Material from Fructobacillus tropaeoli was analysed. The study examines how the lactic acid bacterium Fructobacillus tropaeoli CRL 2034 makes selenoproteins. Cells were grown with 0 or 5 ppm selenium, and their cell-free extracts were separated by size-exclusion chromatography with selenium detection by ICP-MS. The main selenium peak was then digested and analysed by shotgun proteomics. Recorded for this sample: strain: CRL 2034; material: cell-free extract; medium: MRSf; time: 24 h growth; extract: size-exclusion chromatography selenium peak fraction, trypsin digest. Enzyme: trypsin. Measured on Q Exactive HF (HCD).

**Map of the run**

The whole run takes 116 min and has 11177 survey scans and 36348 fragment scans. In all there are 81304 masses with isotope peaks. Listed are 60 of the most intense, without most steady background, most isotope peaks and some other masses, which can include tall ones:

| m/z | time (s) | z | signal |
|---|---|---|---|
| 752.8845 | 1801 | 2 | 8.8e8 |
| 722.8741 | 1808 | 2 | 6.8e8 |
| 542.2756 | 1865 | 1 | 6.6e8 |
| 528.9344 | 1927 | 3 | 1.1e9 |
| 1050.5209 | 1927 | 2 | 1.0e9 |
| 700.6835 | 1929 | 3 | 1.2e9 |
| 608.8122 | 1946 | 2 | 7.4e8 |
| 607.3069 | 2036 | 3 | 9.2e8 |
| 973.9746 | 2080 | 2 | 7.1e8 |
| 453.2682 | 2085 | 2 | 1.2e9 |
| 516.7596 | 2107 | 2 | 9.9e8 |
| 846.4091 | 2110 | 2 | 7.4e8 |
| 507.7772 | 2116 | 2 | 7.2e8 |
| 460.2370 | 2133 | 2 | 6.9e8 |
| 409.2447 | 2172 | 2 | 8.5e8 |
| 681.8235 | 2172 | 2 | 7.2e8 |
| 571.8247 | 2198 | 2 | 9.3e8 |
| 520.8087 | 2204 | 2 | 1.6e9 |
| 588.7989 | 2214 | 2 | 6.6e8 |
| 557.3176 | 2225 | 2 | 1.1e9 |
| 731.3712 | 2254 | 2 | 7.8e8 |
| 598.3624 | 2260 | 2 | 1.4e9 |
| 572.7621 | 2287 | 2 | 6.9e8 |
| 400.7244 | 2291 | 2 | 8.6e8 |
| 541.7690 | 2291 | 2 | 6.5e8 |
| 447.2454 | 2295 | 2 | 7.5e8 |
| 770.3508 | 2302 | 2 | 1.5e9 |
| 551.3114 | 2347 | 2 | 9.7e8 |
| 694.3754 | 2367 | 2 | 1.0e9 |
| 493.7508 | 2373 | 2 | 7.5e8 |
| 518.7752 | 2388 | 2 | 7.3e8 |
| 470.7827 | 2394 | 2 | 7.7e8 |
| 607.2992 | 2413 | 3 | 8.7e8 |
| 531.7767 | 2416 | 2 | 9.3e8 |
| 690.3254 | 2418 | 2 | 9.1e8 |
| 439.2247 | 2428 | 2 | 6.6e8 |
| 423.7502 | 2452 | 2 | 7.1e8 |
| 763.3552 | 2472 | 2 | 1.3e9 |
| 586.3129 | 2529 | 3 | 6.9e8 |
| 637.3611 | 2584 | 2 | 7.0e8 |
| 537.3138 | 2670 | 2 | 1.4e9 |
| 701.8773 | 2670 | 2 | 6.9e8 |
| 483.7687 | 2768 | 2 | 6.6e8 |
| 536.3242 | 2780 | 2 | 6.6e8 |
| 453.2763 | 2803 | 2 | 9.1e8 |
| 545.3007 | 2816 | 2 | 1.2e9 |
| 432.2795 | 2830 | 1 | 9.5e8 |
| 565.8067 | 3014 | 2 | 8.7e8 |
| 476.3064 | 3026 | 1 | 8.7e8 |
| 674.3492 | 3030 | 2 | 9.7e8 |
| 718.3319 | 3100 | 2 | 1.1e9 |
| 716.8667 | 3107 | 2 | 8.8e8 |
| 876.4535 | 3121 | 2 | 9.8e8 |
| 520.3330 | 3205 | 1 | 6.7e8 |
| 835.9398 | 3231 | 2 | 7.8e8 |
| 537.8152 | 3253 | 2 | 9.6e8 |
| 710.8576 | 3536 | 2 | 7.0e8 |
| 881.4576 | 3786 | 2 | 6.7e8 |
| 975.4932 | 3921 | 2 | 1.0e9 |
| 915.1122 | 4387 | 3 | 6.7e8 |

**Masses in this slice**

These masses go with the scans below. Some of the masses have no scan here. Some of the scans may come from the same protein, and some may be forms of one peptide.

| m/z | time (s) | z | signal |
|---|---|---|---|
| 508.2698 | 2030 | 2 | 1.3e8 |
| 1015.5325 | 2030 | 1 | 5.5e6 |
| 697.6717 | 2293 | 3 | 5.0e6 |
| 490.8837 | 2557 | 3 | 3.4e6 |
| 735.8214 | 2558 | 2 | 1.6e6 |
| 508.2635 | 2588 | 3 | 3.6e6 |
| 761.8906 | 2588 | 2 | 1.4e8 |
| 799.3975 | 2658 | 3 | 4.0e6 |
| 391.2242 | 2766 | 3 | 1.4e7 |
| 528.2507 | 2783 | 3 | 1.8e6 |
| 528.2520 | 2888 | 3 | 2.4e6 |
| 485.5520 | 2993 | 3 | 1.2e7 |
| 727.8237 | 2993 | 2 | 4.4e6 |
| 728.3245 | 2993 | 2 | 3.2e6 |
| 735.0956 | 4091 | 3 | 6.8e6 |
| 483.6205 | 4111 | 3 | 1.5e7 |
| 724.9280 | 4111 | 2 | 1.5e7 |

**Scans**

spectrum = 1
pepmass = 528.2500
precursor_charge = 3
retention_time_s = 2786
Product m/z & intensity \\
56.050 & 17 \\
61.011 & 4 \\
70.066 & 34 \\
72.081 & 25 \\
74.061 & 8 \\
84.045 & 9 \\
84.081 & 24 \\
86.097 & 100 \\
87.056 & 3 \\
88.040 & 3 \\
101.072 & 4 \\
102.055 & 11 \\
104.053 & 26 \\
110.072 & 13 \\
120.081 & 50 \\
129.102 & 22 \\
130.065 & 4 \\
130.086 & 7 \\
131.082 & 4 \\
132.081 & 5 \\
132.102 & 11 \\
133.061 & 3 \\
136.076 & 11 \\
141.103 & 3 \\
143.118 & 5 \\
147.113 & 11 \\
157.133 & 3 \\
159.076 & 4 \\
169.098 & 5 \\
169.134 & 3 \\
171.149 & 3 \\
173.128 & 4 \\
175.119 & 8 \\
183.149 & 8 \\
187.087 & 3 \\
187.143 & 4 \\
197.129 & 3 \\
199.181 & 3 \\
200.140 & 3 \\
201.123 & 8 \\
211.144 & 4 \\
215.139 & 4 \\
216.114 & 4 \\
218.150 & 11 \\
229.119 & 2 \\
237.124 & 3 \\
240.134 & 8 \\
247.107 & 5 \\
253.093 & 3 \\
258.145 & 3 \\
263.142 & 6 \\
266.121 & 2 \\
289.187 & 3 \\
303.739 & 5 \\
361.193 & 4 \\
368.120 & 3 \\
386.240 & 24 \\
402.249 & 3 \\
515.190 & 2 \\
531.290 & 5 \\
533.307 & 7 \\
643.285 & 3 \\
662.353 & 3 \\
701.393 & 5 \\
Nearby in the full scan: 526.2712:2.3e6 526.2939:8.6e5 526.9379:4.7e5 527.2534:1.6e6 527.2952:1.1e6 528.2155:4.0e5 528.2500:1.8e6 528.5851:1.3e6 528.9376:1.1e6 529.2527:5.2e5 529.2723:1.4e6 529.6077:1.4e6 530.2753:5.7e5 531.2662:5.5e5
Annotated peaks: 147.113 [y1], 74.061 [y1^2+], 218.150 [y2], 289.187 [y3], 386.240 [y4], 533.307 [y5], 662.353 [y6], 643.285 [b5], 129.102 [y1-H2O], 130.086 [y1-NH3], 200.140 [y2-H2O], 201.123 [y2-NH3], 240.134 [int(PAA)], 368.120 [int(HDD)], 515.190 [int(FHDD)], 70.066 [immonium P], 84.045 [immonium E-H2O], 84.081 [immonium K-NH3], 88.040 [immonium D], 102.055 [immonium E], 104.053 [immonium M], 110.072 [immonium H], 120.081 [immonium F]
Peptide call: KFHDDFMEFPAAK [very strong, 99%]
From: HD superfamily (YhaM) (R53137_KAKDMLNK_00578, A0ABN9YP78)

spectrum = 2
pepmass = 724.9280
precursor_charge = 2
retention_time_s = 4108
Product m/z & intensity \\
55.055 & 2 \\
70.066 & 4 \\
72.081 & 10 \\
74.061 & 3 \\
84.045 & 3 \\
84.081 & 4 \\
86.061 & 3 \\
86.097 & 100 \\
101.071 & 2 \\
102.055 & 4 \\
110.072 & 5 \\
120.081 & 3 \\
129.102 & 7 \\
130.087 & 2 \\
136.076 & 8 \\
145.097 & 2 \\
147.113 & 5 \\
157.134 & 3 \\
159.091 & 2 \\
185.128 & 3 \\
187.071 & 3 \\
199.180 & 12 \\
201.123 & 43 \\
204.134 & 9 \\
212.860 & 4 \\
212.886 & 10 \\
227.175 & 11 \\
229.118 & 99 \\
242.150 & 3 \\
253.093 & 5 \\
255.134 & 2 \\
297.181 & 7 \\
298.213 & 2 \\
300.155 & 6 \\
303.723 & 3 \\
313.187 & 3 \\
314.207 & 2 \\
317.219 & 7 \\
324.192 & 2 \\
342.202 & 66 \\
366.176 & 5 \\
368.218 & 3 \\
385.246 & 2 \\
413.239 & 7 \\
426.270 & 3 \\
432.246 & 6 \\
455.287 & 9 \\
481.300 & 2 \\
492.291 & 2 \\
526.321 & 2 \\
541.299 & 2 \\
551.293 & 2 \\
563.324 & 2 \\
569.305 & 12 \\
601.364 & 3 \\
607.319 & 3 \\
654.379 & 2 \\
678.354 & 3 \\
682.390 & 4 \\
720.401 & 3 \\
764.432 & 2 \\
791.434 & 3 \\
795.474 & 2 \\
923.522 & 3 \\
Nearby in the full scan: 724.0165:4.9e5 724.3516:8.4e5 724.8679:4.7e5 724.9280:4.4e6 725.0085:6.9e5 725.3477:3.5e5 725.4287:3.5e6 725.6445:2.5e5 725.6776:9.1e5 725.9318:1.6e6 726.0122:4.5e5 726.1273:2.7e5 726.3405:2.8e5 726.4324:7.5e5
Annotated peaks: 147.113 [y1], 204.134 [y2], 317.219 [y3], 432.246 [y4], 569.305 [y5], 682.390 [y6], 795.474 [y7], 923.522 [y9], 229.118 [b2], 342.202 [b3], 455.287 [b4], 526.321 [b5], 654.379 [b7], 129.102 [y1-H2O], 130.087 [y1-NH3], 551.293 [y5-H2O], 324.192 [b3-H2O], 201.123 [a2], 314.207 [a3], 157.134 [int(LA-CO)], 185.128 [int(LA)], 199.180 [int(LL-CO)], 227.175 [int(LL)], 242.150 [int(LAG)], 253.093 [int(HD)], 298.213 [int(LLA)], 313.187 [int(LAGA)], 366.176 [int(LHD)], 84.081 [immonium K-NH3], 86.097 [immonium L/I], 110.072 [immonium H]
Peptide call: DLLLAGALLHDLGK [very strong, 99%]
From: HD superfamily (YhaM) (R53137_KAKDMLNK_00578, A0ABN9YP78)

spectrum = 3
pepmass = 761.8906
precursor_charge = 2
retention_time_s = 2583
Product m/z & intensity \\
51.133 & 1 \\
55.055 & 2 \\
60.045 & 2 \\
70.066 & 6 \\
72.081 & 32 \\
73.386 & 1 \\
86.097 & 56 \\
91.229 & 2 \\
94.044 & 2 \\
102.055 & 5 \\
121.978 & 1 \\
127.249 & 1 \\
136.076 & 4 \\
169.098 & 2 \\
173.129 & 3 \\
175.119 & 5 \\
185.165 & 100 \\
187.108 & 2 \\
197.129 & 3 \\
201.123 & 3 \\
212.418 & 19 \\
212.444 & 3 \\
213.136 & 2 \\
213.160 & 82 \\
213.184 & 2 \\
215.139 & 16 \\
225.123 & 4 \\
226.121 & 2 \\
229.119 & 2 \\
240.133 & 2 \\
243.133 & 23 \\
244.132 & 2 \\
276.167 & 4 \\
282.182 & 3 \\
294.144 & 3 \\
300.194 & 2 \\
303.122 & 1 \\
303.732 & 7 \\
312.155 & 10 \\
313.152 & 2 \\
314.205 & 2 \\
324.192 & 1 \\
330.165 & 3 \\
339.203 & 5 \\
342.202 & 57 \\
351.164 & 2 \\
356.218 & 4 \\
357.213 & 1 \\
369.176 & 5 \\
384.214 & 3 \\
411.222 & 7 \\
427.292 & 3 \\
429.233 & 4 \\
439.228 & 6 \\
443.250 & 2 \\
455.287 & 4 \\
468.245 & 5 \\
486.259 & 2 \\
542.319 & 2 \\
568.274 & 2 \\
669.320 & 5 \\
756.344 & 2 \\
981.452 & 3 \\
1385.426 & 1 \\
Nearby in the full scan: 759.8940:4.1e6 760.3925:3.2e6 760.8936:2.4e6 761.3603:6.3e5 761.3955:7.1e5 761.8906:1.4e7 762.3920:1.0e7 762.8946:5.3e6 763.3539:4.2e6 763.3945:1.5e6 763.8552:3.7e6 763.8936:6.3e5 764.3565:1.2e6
Annotated peaks: 175.119 [y1], 276.167 [y2], 439.228 [y3], 568.274 [y4], 669.320 [y5], 756.344 [y6], 981.452 [y9], 213.160 [b2], 342.202 [b3], 455.287 [b4], 542.319 [b5], 324.192 [b3-H2O], 185.165 [a2], 314.205 [a3], 427.292 [a4], 169.098 [int(PA)], 173.129 [int(LS-CO)], 201.123 [int(LS)], 215.139 [int(IE-CO)], 225.123 [int(IE-H2O)], 226.121 [int(GPA)], 243.133 [int(IE)], 312.155 [int(ELS-H2O)], 313.152 [int(SGPA)], 330.165 [int(ELS)], 356.218 [int(IEL)], 443.250 [int(IELS)], 60.045 [immonium S], 70.066 [immonium P], 72.081 [immonium V], 86.097 [immonium L/I], 102.055 [immonium E], 136.076 [immonium Y]
Peptide call: VIELSGPASTEYTR [very strong, 99%]
From: HD superfamily (YhaM) (R53137_KAKDMLNK_00578, A0ABN9YP78)

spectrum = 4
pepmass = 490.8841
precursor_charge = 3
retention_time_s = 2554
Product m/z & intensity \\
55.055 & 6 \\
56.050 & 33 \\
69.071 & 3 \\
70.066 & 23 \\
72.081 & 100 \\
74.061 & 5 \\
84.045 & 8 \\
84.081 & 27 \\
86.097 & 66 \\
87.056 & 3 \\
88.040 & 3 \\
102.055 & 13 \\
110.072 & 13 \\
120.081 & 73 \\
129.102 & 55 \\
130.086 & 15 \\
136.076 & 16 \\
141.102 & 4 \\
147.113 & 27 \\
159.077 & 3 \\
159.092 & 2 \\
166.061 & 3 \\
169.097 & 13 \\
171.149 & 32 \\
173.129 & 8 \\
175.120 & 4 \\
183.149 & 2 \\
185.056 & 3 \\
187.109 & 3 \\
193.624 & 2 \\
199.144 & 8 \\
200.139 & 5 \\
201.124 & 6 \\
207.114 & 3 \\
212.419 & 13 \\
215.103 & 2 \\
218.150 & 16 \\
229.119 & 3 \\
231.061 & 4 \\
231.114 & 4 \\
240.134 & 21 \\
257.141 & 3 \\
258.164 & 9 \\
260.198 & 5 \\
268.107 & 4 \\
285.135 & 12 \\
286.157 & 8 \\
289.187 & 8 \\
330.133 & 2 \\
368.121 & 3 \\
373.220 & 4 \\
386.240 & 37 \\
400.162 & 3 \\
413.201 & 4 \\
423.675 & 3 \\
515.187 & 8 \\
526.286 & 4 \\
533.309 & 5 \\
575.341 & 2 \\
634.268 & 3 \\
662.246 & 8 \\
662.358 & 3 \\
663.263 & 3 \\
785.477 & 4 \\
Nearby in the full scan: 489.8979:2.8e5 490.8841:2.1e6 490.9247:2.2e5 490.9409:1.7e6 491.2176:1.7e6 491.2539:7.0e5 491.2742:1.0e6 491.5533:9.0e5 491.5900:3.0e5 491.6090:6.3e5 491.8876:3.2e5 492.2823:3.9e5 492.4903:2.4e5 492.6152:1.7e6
Compared with scan 1, the neutral mass is about 112.10 Da lighter. Recurring here: scan 1's y1, y1^2+, y2, y3, y4, y5 and y6.
Annotated peaks: 147.113 [y1], 74.061 [y1^2+], 218.150 [y2], 289.187 [y3], 386.240 [y4], 193.624 [y4^2+], 533.309 [y5], 662.358 [y6], 285.135 [b2], 400.162 [b3], 515.187 [b4], 129.102 [y1-H2O], 130.086 [y1-NH3], 200.139 [y2-H2O], 201.124 [y2-NH3], 257.141 [a2], 240.134 [int(PAA)], 368.121 [int(HDD)], 70.066 [immonium P], 84.045 [immonium E-H2O], 84.081 [immonium K-NH3], 88.040 [immonium D], 102.055 [immonium E], 110.072 [immonium H], 120.081 [immonium F]
Peptide call: FHDDFM(ox)EFPAAK [very strong, 99%]
From: HD superfamily (YhaM) (R53137_KAKDMLNK_00578, A0ABN9YP78)

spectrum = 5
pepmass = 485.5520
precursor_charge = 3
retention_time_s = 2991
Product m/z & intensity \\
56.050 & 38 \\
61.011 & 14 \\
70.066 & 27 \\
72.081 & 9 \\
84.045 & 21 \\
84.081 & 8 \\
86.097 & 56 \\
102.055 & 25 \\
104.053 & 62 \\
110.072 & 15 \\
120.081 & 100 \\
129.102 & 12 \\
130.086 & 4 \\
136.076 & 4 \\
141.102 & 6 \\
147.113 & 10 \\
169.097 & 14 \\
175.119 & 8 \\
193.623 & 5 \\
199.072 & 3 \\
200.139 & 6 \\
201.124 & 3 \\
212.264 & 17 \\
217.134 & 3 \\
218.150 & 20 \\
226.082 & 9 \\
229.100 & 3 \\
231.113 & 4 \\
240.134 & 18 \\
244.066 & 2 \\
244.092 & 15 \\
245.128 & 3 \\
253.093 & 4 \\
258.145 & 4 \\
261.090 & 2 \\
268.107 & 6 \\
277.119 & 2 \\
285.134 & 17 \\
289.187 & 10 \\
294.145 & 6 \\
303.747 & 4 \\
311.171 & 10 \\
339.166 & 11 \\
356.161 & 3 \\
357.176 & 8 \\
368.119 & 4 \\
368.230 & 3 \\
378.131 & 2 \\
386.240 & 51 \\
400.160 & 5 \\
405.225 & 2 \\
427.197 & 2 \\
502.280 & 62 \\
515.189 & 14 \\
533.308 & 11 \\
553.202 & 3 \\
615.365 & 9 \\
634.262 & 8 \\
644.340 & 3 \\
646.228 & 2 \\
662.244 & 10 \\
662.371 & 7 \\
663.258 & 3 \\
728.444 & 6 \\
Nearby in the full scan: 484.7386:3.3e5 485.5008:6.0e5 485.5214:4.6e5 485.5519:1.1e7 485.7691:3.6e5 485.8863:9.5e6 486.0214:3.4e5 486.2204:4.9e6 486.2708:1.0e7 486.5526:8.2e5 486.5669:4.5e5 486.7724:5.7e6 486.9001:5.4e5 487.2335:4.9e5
Relative to scan 4, the neutral mass is about 16.00 Da lighter. Shared peaks include that scan's b3, b4, y1, y2, y3, y4, y4^2+ and y5.
Annotated peaks: 147.113 [y1], 218.150 [y2], 289.187 [y3], 386.240 [y4], 193.623 [y4^2+], 533.308 [y5], 285.134 [b2], 400.160 [b3], 515.189 [b4], 129.102 [y1-H2O], 130.086 [y1-NH3], 200.139 [y2-H2O], 201.124 [y2-NH3], 368.230 [y4-H2O], 644.340 [y6-H2O], 141.102 [int(PA-CO)], 169.097 [int(PA)], 217.134 [int(FP-CO)], 240.134 [int(PAA)], 245.128 [int(FP)], 253.093 [int(HD)], 261.090 [int(ME)], 277.119 [int(EF)], 368.119 [int(HDD)], 378.131 [int(DDF)], 70.066 [immonium P], 84.045 [immonium E-H2O], 84.081 [immonium K-NH3], 102.055 [immonium E], 104.053 [immonium M], 110.072 [immonium H], 120.081 [immonium F]
Peptide call: FHDDFMEFPAAK [very strong, 99%]
From: HD superfamily (YhaM) (R53137_KAKDMLNK_00578, A0ABN9YP78)
Probable co-eluting peptide: ENLLPMVR, 2+, precursor 486.27. Ions: 175.119 [y1], 244.092 [b2], 357.176 [b3], 405.225 [y3], 502.280 [y4], 615.365 [y5], 728.444 [y6]

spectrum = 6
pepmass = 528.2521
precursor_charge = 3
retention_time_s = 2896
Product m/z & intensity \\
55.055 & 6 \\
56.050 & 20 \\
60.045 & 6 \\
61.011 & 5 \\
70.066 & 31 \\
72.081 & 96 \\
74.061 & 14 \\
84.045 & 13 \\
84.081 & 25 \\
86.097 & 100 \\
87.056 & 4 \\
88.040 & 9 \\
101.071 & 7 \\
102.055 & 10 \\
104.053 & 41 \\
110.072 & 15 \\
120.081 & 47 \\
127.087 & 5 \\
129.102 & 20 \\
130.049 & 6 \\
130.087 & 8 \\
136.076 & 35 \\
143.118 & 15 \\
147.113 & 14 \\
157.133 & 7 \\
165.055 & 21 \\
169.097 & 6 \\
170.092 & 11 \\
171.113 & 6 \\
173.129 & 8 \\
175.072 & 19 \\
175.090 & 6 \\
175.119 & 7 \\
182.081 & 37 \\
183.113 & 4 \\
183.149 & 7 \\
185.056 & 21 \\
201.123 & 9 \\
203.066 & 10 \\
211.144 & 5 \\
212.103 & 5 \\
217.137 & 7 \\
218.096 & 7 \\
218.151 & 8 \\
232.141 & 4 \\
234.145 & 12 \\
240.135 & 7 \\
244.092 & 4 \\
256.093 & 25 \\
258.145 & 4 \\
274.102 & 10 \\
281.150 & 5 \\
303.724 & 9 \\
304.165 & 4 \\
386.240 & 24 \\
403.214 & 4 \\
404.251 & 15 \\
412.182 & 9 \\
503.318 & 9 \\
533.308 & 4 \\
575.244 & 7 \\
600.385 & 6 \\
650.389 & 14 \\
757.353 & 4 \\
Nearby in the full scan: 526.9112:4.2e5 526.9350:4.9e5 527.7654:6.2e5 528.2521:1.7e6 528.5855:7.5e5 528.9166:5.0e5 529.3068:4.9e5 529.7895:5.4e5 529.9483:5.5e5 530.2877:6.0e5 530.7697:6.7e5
Same precursor as scan 1, but 2 min later. Shared peaks include that scan's y1, y1^2+, y2, y4 and y5.
Annotated peaks: 147.113 [y1], 74.061 [y1^2+], 218.151 [y2], 386.240 [y4], 533.308 [y5], 129.102 [y1-H2O], 130.087 [y1-NH3], 201.123 [y2-NH3], 240.135 [int(PAA)], 70.066 [immonium P], 84.045 [immonium E-H2O], 84.081 [immonium K-NH3], 88.040 [immonium D], 102.055 [immonium E], 104.053 [immonium M], 110.072 [immonium H], 120.081 [immonium F]
Peptide call: KFHDDFMEFPAAK [strong, 90%]
From: HD superfamily (YhaM) (R53137_KAKDMLNK_00578, A0ABN9YP78)

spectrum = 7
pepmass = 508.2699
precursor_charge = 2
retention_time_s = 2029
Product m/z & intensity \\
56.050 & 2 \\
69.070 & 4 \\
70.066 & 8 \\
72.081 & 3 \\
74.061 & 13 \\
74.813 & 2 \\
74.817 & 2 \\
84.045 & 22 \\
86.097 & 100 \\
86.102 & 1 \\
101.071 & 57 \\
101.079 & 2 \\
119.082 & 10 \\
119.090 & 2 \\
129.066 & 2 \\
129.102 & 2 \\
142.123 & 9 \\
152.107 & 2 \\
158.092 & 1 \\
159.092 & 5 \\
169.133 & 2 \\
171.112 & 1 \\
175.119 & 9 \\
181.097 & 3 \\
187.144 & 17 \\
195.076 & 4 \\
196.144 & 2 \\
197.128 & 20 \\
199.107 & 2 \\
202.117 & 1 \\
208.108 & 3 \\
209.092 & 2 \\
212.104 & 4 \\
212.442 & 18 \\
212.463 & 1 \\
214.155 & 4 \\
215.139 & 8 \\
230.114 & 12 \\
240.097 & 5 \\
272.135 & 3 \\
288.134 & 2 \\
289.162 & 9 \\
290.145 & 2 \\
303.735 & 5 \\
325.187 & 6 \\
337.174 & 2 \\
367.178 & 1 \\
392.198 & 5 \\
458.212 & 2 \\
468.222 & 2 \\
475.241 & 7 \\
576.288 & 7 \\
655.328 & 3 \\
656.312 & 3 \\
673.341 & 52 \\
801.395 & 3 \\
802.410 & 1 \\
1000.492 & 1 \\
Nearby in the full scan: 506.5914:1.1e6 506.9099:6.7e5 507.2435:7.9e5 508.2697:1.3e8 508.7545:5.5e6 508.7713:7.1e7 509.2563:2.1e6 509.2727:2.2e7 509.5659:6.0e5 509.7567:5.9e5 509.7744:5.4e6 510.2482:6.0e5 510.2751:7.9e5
Annotated peaks: 175.119 [y1], 289.162 [y2], 475.241 [y3], 576.288 [y4], 673.341 [y5], 337.174 [y5^2+], 801.395 [y6], 215.139 [b2], 158.092 [y1-NH3], 272.135 [y2-NH3], 458.212 [y3-NH3], 655.328 [y5-H2O], 656.312 [y5-NH3], 392.198 [y6-H2O^2+], 197.128 [b2-H2O], 325.187 [b3-H2O], 187.144 [a2], 171.112 [int(PT-CO)], 181.097 [int(PT-H2O)], 199.107 [int(PT)], 202.117 [int(TQ-CO)], 212.104 [int(TQ-H2O)], 230.114 [int(TQ)], 288.134 [int(TW)], 70.066 [immonium P], 74.061 [immonium T], 84.045 [immonium Q-NH3], 86.097 [immonium L/I], 101.071 [immonium Q], 159.092 [immonium W]
Peptide call: ITQPTWNR [very strong, 99%]
From: HD superfamily (YhaM) (R53137_KAKDMLNK_00578, A0ABN9YP78)

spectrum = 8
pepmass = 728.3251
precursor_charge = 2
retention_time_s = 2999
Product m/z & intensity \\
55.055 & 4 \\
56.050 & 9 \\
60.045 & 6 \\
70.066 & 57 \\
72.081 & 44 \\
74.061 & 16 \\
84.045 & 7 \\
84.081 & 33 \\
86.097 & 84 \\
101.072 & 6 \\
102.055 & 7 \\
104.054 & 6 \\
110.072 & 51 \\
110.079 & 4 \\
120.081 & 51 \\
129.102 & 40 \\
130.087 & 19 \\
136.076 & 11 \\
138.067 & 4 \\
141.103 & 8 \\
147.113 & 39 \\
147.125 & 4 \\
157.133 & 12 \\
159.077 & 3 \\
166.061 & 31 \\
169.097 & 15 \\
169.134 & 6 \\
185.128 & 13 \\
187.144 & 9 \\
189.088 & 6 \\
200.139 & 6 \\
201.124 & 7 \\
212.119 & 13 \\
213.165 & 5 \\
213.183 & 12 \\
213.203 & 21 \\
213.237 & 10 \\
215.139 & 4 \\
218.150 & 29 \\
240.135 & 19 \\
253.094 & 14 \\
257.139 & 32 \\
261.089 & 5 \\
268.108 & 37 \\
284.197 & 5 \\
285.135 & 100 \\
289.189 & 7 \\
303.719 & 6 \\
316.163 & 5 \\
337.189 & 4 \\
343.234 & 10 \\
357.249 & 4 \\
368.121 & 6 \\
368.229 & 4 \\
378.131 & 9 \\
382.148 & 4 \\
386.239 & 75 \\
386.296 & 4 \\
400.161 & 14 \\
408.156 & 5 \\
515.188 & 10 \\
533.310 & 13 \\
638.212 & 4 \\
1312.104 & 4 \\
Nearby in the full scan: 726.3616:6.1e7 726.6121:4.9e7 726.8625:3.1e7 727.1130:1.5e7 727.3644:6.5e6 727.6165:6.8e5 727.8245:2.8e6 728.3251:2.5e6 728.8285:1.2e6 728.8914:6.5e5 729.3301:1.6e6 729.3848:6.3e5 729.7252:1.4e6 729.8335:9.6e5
Annotated peaks: 147.113 [y1], 218.150 [y2], 289.189 [y3], 386.239 [y4], 533.310 [y5], 285.135 [b2], 400.161 [b3], 515.188 [b4], 129.102 [y1-H2O], 130.087 [y1-NH3], 200.139 [y2-H2O], 201.124 [y2-NH3], 368.229 [y4-H2O], 382.148 [b3-H2O], 257.139 [a2], 141.103 [int(PA-CO)], 169.097 [int(PA)], 240.135 [int(PAA)], 253.094 [int(HD)], 261.089 [int(ME)], 316.163 [int(FPA)], 368.121 [int(HDD)], 378.131 [int(DDF)], 408.156 [int(FME)], 70.066 [immonium P], 84.045 [immonium E-H2O], 84.081 [immonium K-NH3], 102.055 [immonium E], 104.054 [immonium M], 110.072 [immonium H], 120.081 [immonium F]
Peptide call: FHDDFMEFPAAK at M+1 [very strong, 99%]
From: HD superfamily (YhaM) (R53137_KAKDMLNK_00578, A0ABN9YP78)

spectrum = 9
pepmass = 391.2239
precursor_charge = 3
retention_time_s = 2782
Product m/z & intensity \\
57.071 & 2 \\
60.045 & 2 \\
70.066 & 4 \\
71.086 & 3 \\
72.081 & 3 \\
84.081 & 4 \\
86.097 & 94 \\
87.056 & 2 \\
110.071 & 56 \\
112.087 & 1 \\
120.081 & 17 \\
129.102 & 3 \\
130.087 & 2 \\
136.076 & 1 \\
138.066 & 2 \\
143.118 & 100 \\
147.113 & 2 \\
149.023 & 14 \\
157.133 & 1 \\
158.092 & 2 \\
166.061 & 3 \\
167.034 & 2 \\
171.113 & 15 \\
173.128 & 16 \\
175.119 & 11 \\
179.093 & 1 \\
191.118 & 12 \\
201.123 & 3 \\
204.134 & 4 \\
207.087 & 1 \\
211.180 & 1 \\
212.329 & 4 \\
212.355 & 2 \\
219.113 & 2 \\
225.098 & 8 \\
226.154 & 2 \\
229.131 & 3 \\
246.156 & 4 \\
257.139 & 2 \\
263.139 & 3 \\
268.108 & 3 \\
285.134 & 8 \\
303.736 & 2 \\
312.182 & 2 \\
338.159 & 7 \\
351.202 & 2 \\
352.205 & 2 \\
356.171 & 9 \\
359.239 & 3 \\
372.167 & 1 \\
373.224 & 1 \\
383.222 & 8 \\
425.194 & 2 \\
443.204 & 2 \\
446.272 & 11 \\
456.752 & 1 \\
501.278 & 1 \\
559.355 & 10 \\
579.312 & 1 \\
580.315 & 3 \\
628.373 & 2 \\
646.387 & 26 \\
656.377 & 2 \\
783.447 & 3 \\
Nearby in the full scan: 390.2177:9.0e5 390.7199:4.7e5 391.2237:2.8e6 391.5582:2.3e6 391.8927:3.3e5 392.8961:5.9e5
Annotated peaks: 175.119 [y1], 246.156 [y2], 359.239 [y3], 446.272 [y4], 559.355 [y5], 646.387 [y6], 783.447 [y7], 501.278 [y9^2+], 171.113 [b2], 158.092 [y1-NH3], 229.131 [y2-NH3], 628.373 [y6-H2O], 383.222 [y7-H2O^2+], 456.752 [y8-H2O^2+], 143.118 [a2], 173.128 [int(SL-CO)], 191.118 [int(AF-CO)], 201.123 [int(SL)], 207.087 [int(HS-H2O)], 219.113 [int(AF)], 225.098 [int(HS)], 257.139 [int(FH-CO)], 285.134 [int(FH)], 356.171 [int(AFH)], 372.167 [int(FHS)], 443.204 [int(AFHS)], 60.045 [immonium S], 86.097 [immonium L/I], 110.071 [immonium H], 112.087 [immonium R-NH3], 120.081 [immonium F]
Peptide call: GLAFHSLSIAR [very strong, 99%]
From: HD superfamily (YhaM) (R53137_KAKDMLNK_00578, A0ABN9YP78)

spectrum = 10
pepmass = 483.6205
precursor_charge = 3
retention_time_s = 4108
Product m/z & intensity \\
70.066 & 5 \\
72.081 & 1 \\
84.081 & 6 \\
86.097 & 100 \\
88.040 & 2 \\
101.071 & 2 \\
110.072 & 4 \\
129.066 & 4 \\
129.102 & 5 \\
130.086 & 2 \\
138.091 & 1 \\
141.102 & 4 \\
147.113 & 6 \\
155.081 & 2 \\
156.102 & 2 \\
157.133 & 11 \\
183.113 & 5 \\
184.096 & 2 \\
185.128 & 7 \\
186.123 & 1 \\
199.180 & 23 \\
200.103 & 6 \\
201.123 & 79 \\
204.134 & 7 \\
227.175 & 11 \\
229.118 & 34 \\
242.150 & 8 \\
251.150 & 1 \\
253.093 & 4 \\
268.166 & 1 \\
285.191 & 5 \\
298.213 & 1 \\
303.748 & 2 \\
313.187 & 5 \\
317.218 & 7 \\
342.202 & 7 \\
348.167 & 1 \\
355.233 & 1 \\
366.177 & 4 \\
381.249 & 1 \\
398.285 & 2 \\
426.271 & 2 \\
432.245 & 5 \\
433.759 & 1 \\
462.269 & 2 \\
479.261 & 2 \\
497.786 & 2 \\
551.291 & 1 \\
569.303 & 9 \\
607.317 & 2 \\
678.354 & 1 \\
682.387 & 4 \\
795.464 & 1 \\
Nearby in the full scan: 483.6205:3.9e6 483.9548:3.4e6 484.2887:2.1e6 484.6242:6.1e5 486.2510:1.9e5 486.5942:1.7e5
Same neutral mass as scan 2, at another charge and at about the same time. Shared peaks include scan 2's b3, y1, y2, y3, y4, y5, y6 and y7.
Annotated peaks: 147.113 [y1], 204.134 [y2], 317.218 [y3], 432.245 [y4], 569.303 [y5], 682.387 [y6], 795.464 [y7], 433.759 [y8^2+], 462.269 [y9^2+], 497.786 [y10^2+], 229.118 [b2], 342.202 [b3], 129.102 [y1-H2O], 130.086 [y1-NH3], 186.123 [y2-H2O], 551.291 [y5-H2O], 88.040 [a1], 201.123 [a2], 101.071 [int(AG-CO)], 129.066 [int(AG)], 157.133 [int(LA-CO)], 185.128 [int(LA)], 199.180 [int(LL-CO)], 200.103 [int(AGA)], 227.175 [int(LL)], 242.150 [int(LAG)], 251.150 [int(LH)], 253.093 [int(HD)], 298.213 [int(LLA)], 313.187 [int(LAGA)], 355.233 [int(LLAG)], 366.177 [int(LHD)], 479.261 [int(LLHD)], 84.081 [immonium K-NH3], 86.097 [immonium L/I], 110.072 [immonium H]
Peptide call: DLLLAGALLHDLGK [very strong, 99%]
From: HD superfamily (YhaM) (R53137_KAKDMLNK_00578, A0ABN9YP78)

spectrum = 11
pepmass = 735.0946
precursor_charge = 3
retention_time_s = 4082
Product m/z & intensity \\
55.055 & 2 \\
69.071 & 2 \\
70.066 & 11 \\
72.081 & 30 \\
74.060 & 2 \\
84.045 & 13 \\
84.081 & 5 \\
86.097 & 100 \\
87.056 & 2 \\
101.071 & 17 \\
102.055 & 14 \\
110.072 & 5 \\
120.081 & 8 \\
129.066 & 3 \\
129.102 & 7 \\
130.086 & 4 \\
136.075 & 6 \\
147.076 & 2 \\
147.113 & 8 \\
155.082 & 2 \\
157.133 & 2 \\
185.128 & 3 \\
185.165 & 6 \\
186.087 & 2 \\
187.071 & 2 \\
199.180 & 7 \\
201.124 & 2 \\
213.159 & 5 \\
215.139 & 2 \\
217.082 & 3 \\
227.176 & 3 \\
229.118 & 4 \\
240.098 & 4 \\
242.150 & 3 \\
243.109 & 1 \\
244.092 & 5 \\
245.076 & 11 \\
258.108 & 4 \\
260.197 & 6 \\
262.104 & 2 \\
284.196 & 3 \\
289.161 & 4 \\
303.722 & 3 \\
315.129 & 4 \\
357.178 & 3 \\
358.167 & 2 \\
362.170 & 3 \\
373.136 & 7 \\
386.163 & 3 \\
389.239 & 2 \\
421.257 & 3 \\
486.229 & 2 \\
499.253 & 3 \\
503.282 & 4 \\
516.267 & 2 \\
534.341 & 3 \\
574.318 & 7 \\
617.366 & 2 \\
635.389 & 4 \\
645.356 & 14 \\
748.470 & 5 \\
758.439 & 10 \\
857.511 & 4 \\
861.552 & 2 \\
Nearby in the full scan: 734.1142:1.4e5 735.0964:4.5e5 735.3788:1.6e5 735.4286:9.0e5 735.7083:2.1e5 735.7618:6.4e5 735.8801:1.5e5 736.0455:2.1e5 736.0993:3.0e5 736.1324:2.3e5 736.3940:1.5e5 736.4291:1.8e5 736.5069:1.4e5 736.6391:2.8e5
Annotated peaks: 147.113 [y1], 74.060 [y1^2+], 260.197 [y2], 389.239 [y3], 503.282 [y4], 574.318 [y5], 645.356 [y6], 758.439 [y7], 857.511 [y8], 227.176 [b2], 284.196 [b3], 421.257 [b4], 534.341 [b5], 635.389 [b6], 748.470 [b7], 861.552 [b8], 129.102 [y1-H2O], 130.086 [y1-NH3], 199.180 [a2], 157.133 [int(LA-CO)], 185.128 [int(LA)], 185.165 [int(LV-CO)], 186.087 [int(AN)], 201.124 [int(ID-CO)], 213.159 [int(LV)], 215.139 [int(IT)], 217.082 [int(DE-CO)], 229.118 [int(ID)], 240.098 [int(EQ-H2O)], 242.150 [int(QL)], 244.092 [int(NE)], 245.076 [int(DE)], 258.108 [int(EQ)], 315.129 [int(ANE)], 357.178 [int(NEL)], 373.136 [int(DEQ)], 72.081 [immonium V], 84.045 [immonium E-H2O], 84.081 [immonium K-NH3], 86.097 [immonium L/I], 87.056 [immonium N], 101.071 [immonium Q], 102.055 [immonium E], 110.072 [immonium H]
Peptide call: LIGHITLIDEQLVLAANELK [very strong, 99%]
From: HD superfamily (YhaM) (R53137_KAKDMLNK_00578, A0ABN9YP78)

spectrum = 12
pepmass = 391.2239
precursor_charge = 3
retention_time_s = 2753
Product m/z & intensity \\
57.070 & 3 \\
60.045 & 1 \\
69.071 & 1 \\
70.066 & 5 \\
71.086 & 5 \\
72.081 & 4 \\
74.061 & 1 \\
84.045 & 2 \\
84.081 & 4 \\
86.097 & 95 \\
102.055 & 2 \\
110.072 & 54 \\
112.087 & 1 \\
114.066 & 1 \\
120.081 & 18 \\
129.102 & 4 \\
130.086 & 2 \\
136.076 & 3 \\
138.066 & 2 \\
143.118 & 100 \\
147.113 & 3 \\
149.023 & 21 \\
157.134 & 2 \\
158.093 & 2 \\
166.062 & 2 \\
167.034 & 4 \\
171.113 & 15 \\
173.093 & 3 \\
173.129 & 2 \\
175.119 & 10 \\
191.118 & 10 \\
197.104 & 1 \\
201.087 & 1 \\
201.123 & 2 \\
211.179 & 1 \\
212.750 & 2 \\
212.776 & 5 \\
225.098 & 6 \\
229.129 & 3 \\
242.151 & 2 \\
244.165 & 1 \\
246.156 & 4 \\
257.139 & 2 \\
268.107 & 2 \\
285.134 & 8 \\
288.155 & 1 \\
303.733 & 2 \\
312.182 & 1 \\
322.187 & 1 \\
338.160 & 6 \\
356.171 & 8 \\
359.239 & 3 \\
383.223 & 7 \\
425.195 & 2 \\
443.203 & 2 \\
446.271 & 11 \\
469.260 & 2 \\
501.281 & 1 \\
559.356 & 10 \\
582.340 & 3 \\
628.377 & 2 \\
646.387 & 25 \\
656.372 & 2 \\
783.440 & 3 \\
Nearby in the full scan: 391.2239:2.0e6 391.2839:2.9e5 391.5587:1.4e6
The same precursor as scan 9 and at about the same time. The peaks in common include scan 9's y1, y2, y3, y4, y5, y6, y7 and y9^2+.
Annotated peaks: 175.119 [y1], 246.156 [y2], 359.239 [y3], 446.271 [y4], 559.356 [y5], 646.387 [y6], 783.440 [y7], 501.281 [y9^2+], 171.113 [b2], 242.151 [b3], 158.093 [y1-NH3], 229.129 [y2-NH3], 628.377 [y6-H2O], 383.223 [y7-H2O^2+], 143.118 [a2], 173.129 [int(SL-CO)], 197.104 [int(HS-CO)], 201.123 [int(SL)], 225.098 [int(HS)], 257.139 [int(FH-CO)], 285.134 [int(FH)], 288.155 [int(SLS)], 356.171 [int(AFH)], 443.203 [int(AFHS)], 60.045 [immonium S], 86.097 [immonium L/I], 110.072 [immonium H], 112.087 [immonium R-NH3], 120.081 [immonium F]
Peptide call: GLAFHSLSIAR [very strong, 99%]
From: HD superfamily (YhaM) (R53137_KAKDMLNK_00578, A0ABN9YP78)

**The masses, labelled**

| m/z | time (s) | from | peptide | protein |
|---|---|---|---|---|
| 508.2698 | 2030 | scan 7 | ITQPTWNR | HD superfamily (YhaM) (A0ABN9YP78) |
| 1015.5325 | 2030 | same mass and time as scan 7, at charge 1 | ITQPTWNR | HD superfamily (YhaM) (A0ABN9YP78) |
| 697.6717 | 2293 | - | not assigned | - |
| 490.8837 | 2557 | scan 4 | FHDDFM(ox)EFPAAK | HD superfamily (YhaM) (A0ABN9YP78) |
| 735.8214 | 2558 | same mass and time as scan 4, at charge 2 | FHDDFM(ox)EFPAAK | HD superfamily (YhaM) (A0ABN9YP78) |
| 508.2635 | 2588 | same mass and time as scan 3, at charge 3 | VIELSGPASTEYTR | HD superfamily (YhaM) (A0ABN9YP78) |
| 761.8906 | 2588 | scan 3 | VIELSGPASTEYTR | HD superfamily (YhaM) (A0ABN9YP78) |
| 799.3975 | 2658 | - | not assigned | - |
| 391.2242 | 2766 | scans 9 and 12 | GLAFHSLSIAR | HD superfamily (YhaM) (A0ABN9YP78) |
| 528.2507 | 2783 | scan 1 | KFHDDFMEFPAAK | HD superfamily (YhaM) (A0ABN9YP78) |
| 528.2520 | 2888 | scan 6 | KFHDDFMEFPAAK | HD superfamily (YhaM) (A0ABN9YP78) |
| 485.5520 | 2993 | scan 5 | FHDDFMEFPAAK | HD superfamily (YhaM) (A0ABN9YP78) |
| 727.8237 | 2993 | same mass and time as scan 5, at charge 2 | FHDDFMEFPAAK | HD superfamily (YhaM) (A0ABN9YP78) |
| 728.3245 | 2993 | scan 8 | FHDDFMEFPAAK at M+1 | HD superfamily (YhaM) (A0ABN9YP78) |
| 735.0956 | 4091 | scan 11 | LIGHITLIDEQLVLAANELK | HD superfamily (YhaM) (A0ABN9YP78) |
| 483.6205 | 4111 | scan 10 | DLLLAGALLHDLGK | HD superfamily (YhaM) (A0ABN9YP78) |
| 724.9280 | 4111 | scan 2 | DLLLAGALLHDLGK | HD superfamily (YhaM) (A0ABN9YP78) |

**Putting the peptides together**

- Scans 1, 2, 3, 4, 5, 6, 7, 8, 9, 10, 11 and 12: 7 peptides of HD superfamily (YhaM) (R53137_KAKDMLNK_00578, A0ABN9YP78). These scans cover residues 123-130, 138-150, 159-169, 184-211 and 215-234 of its 346 residues.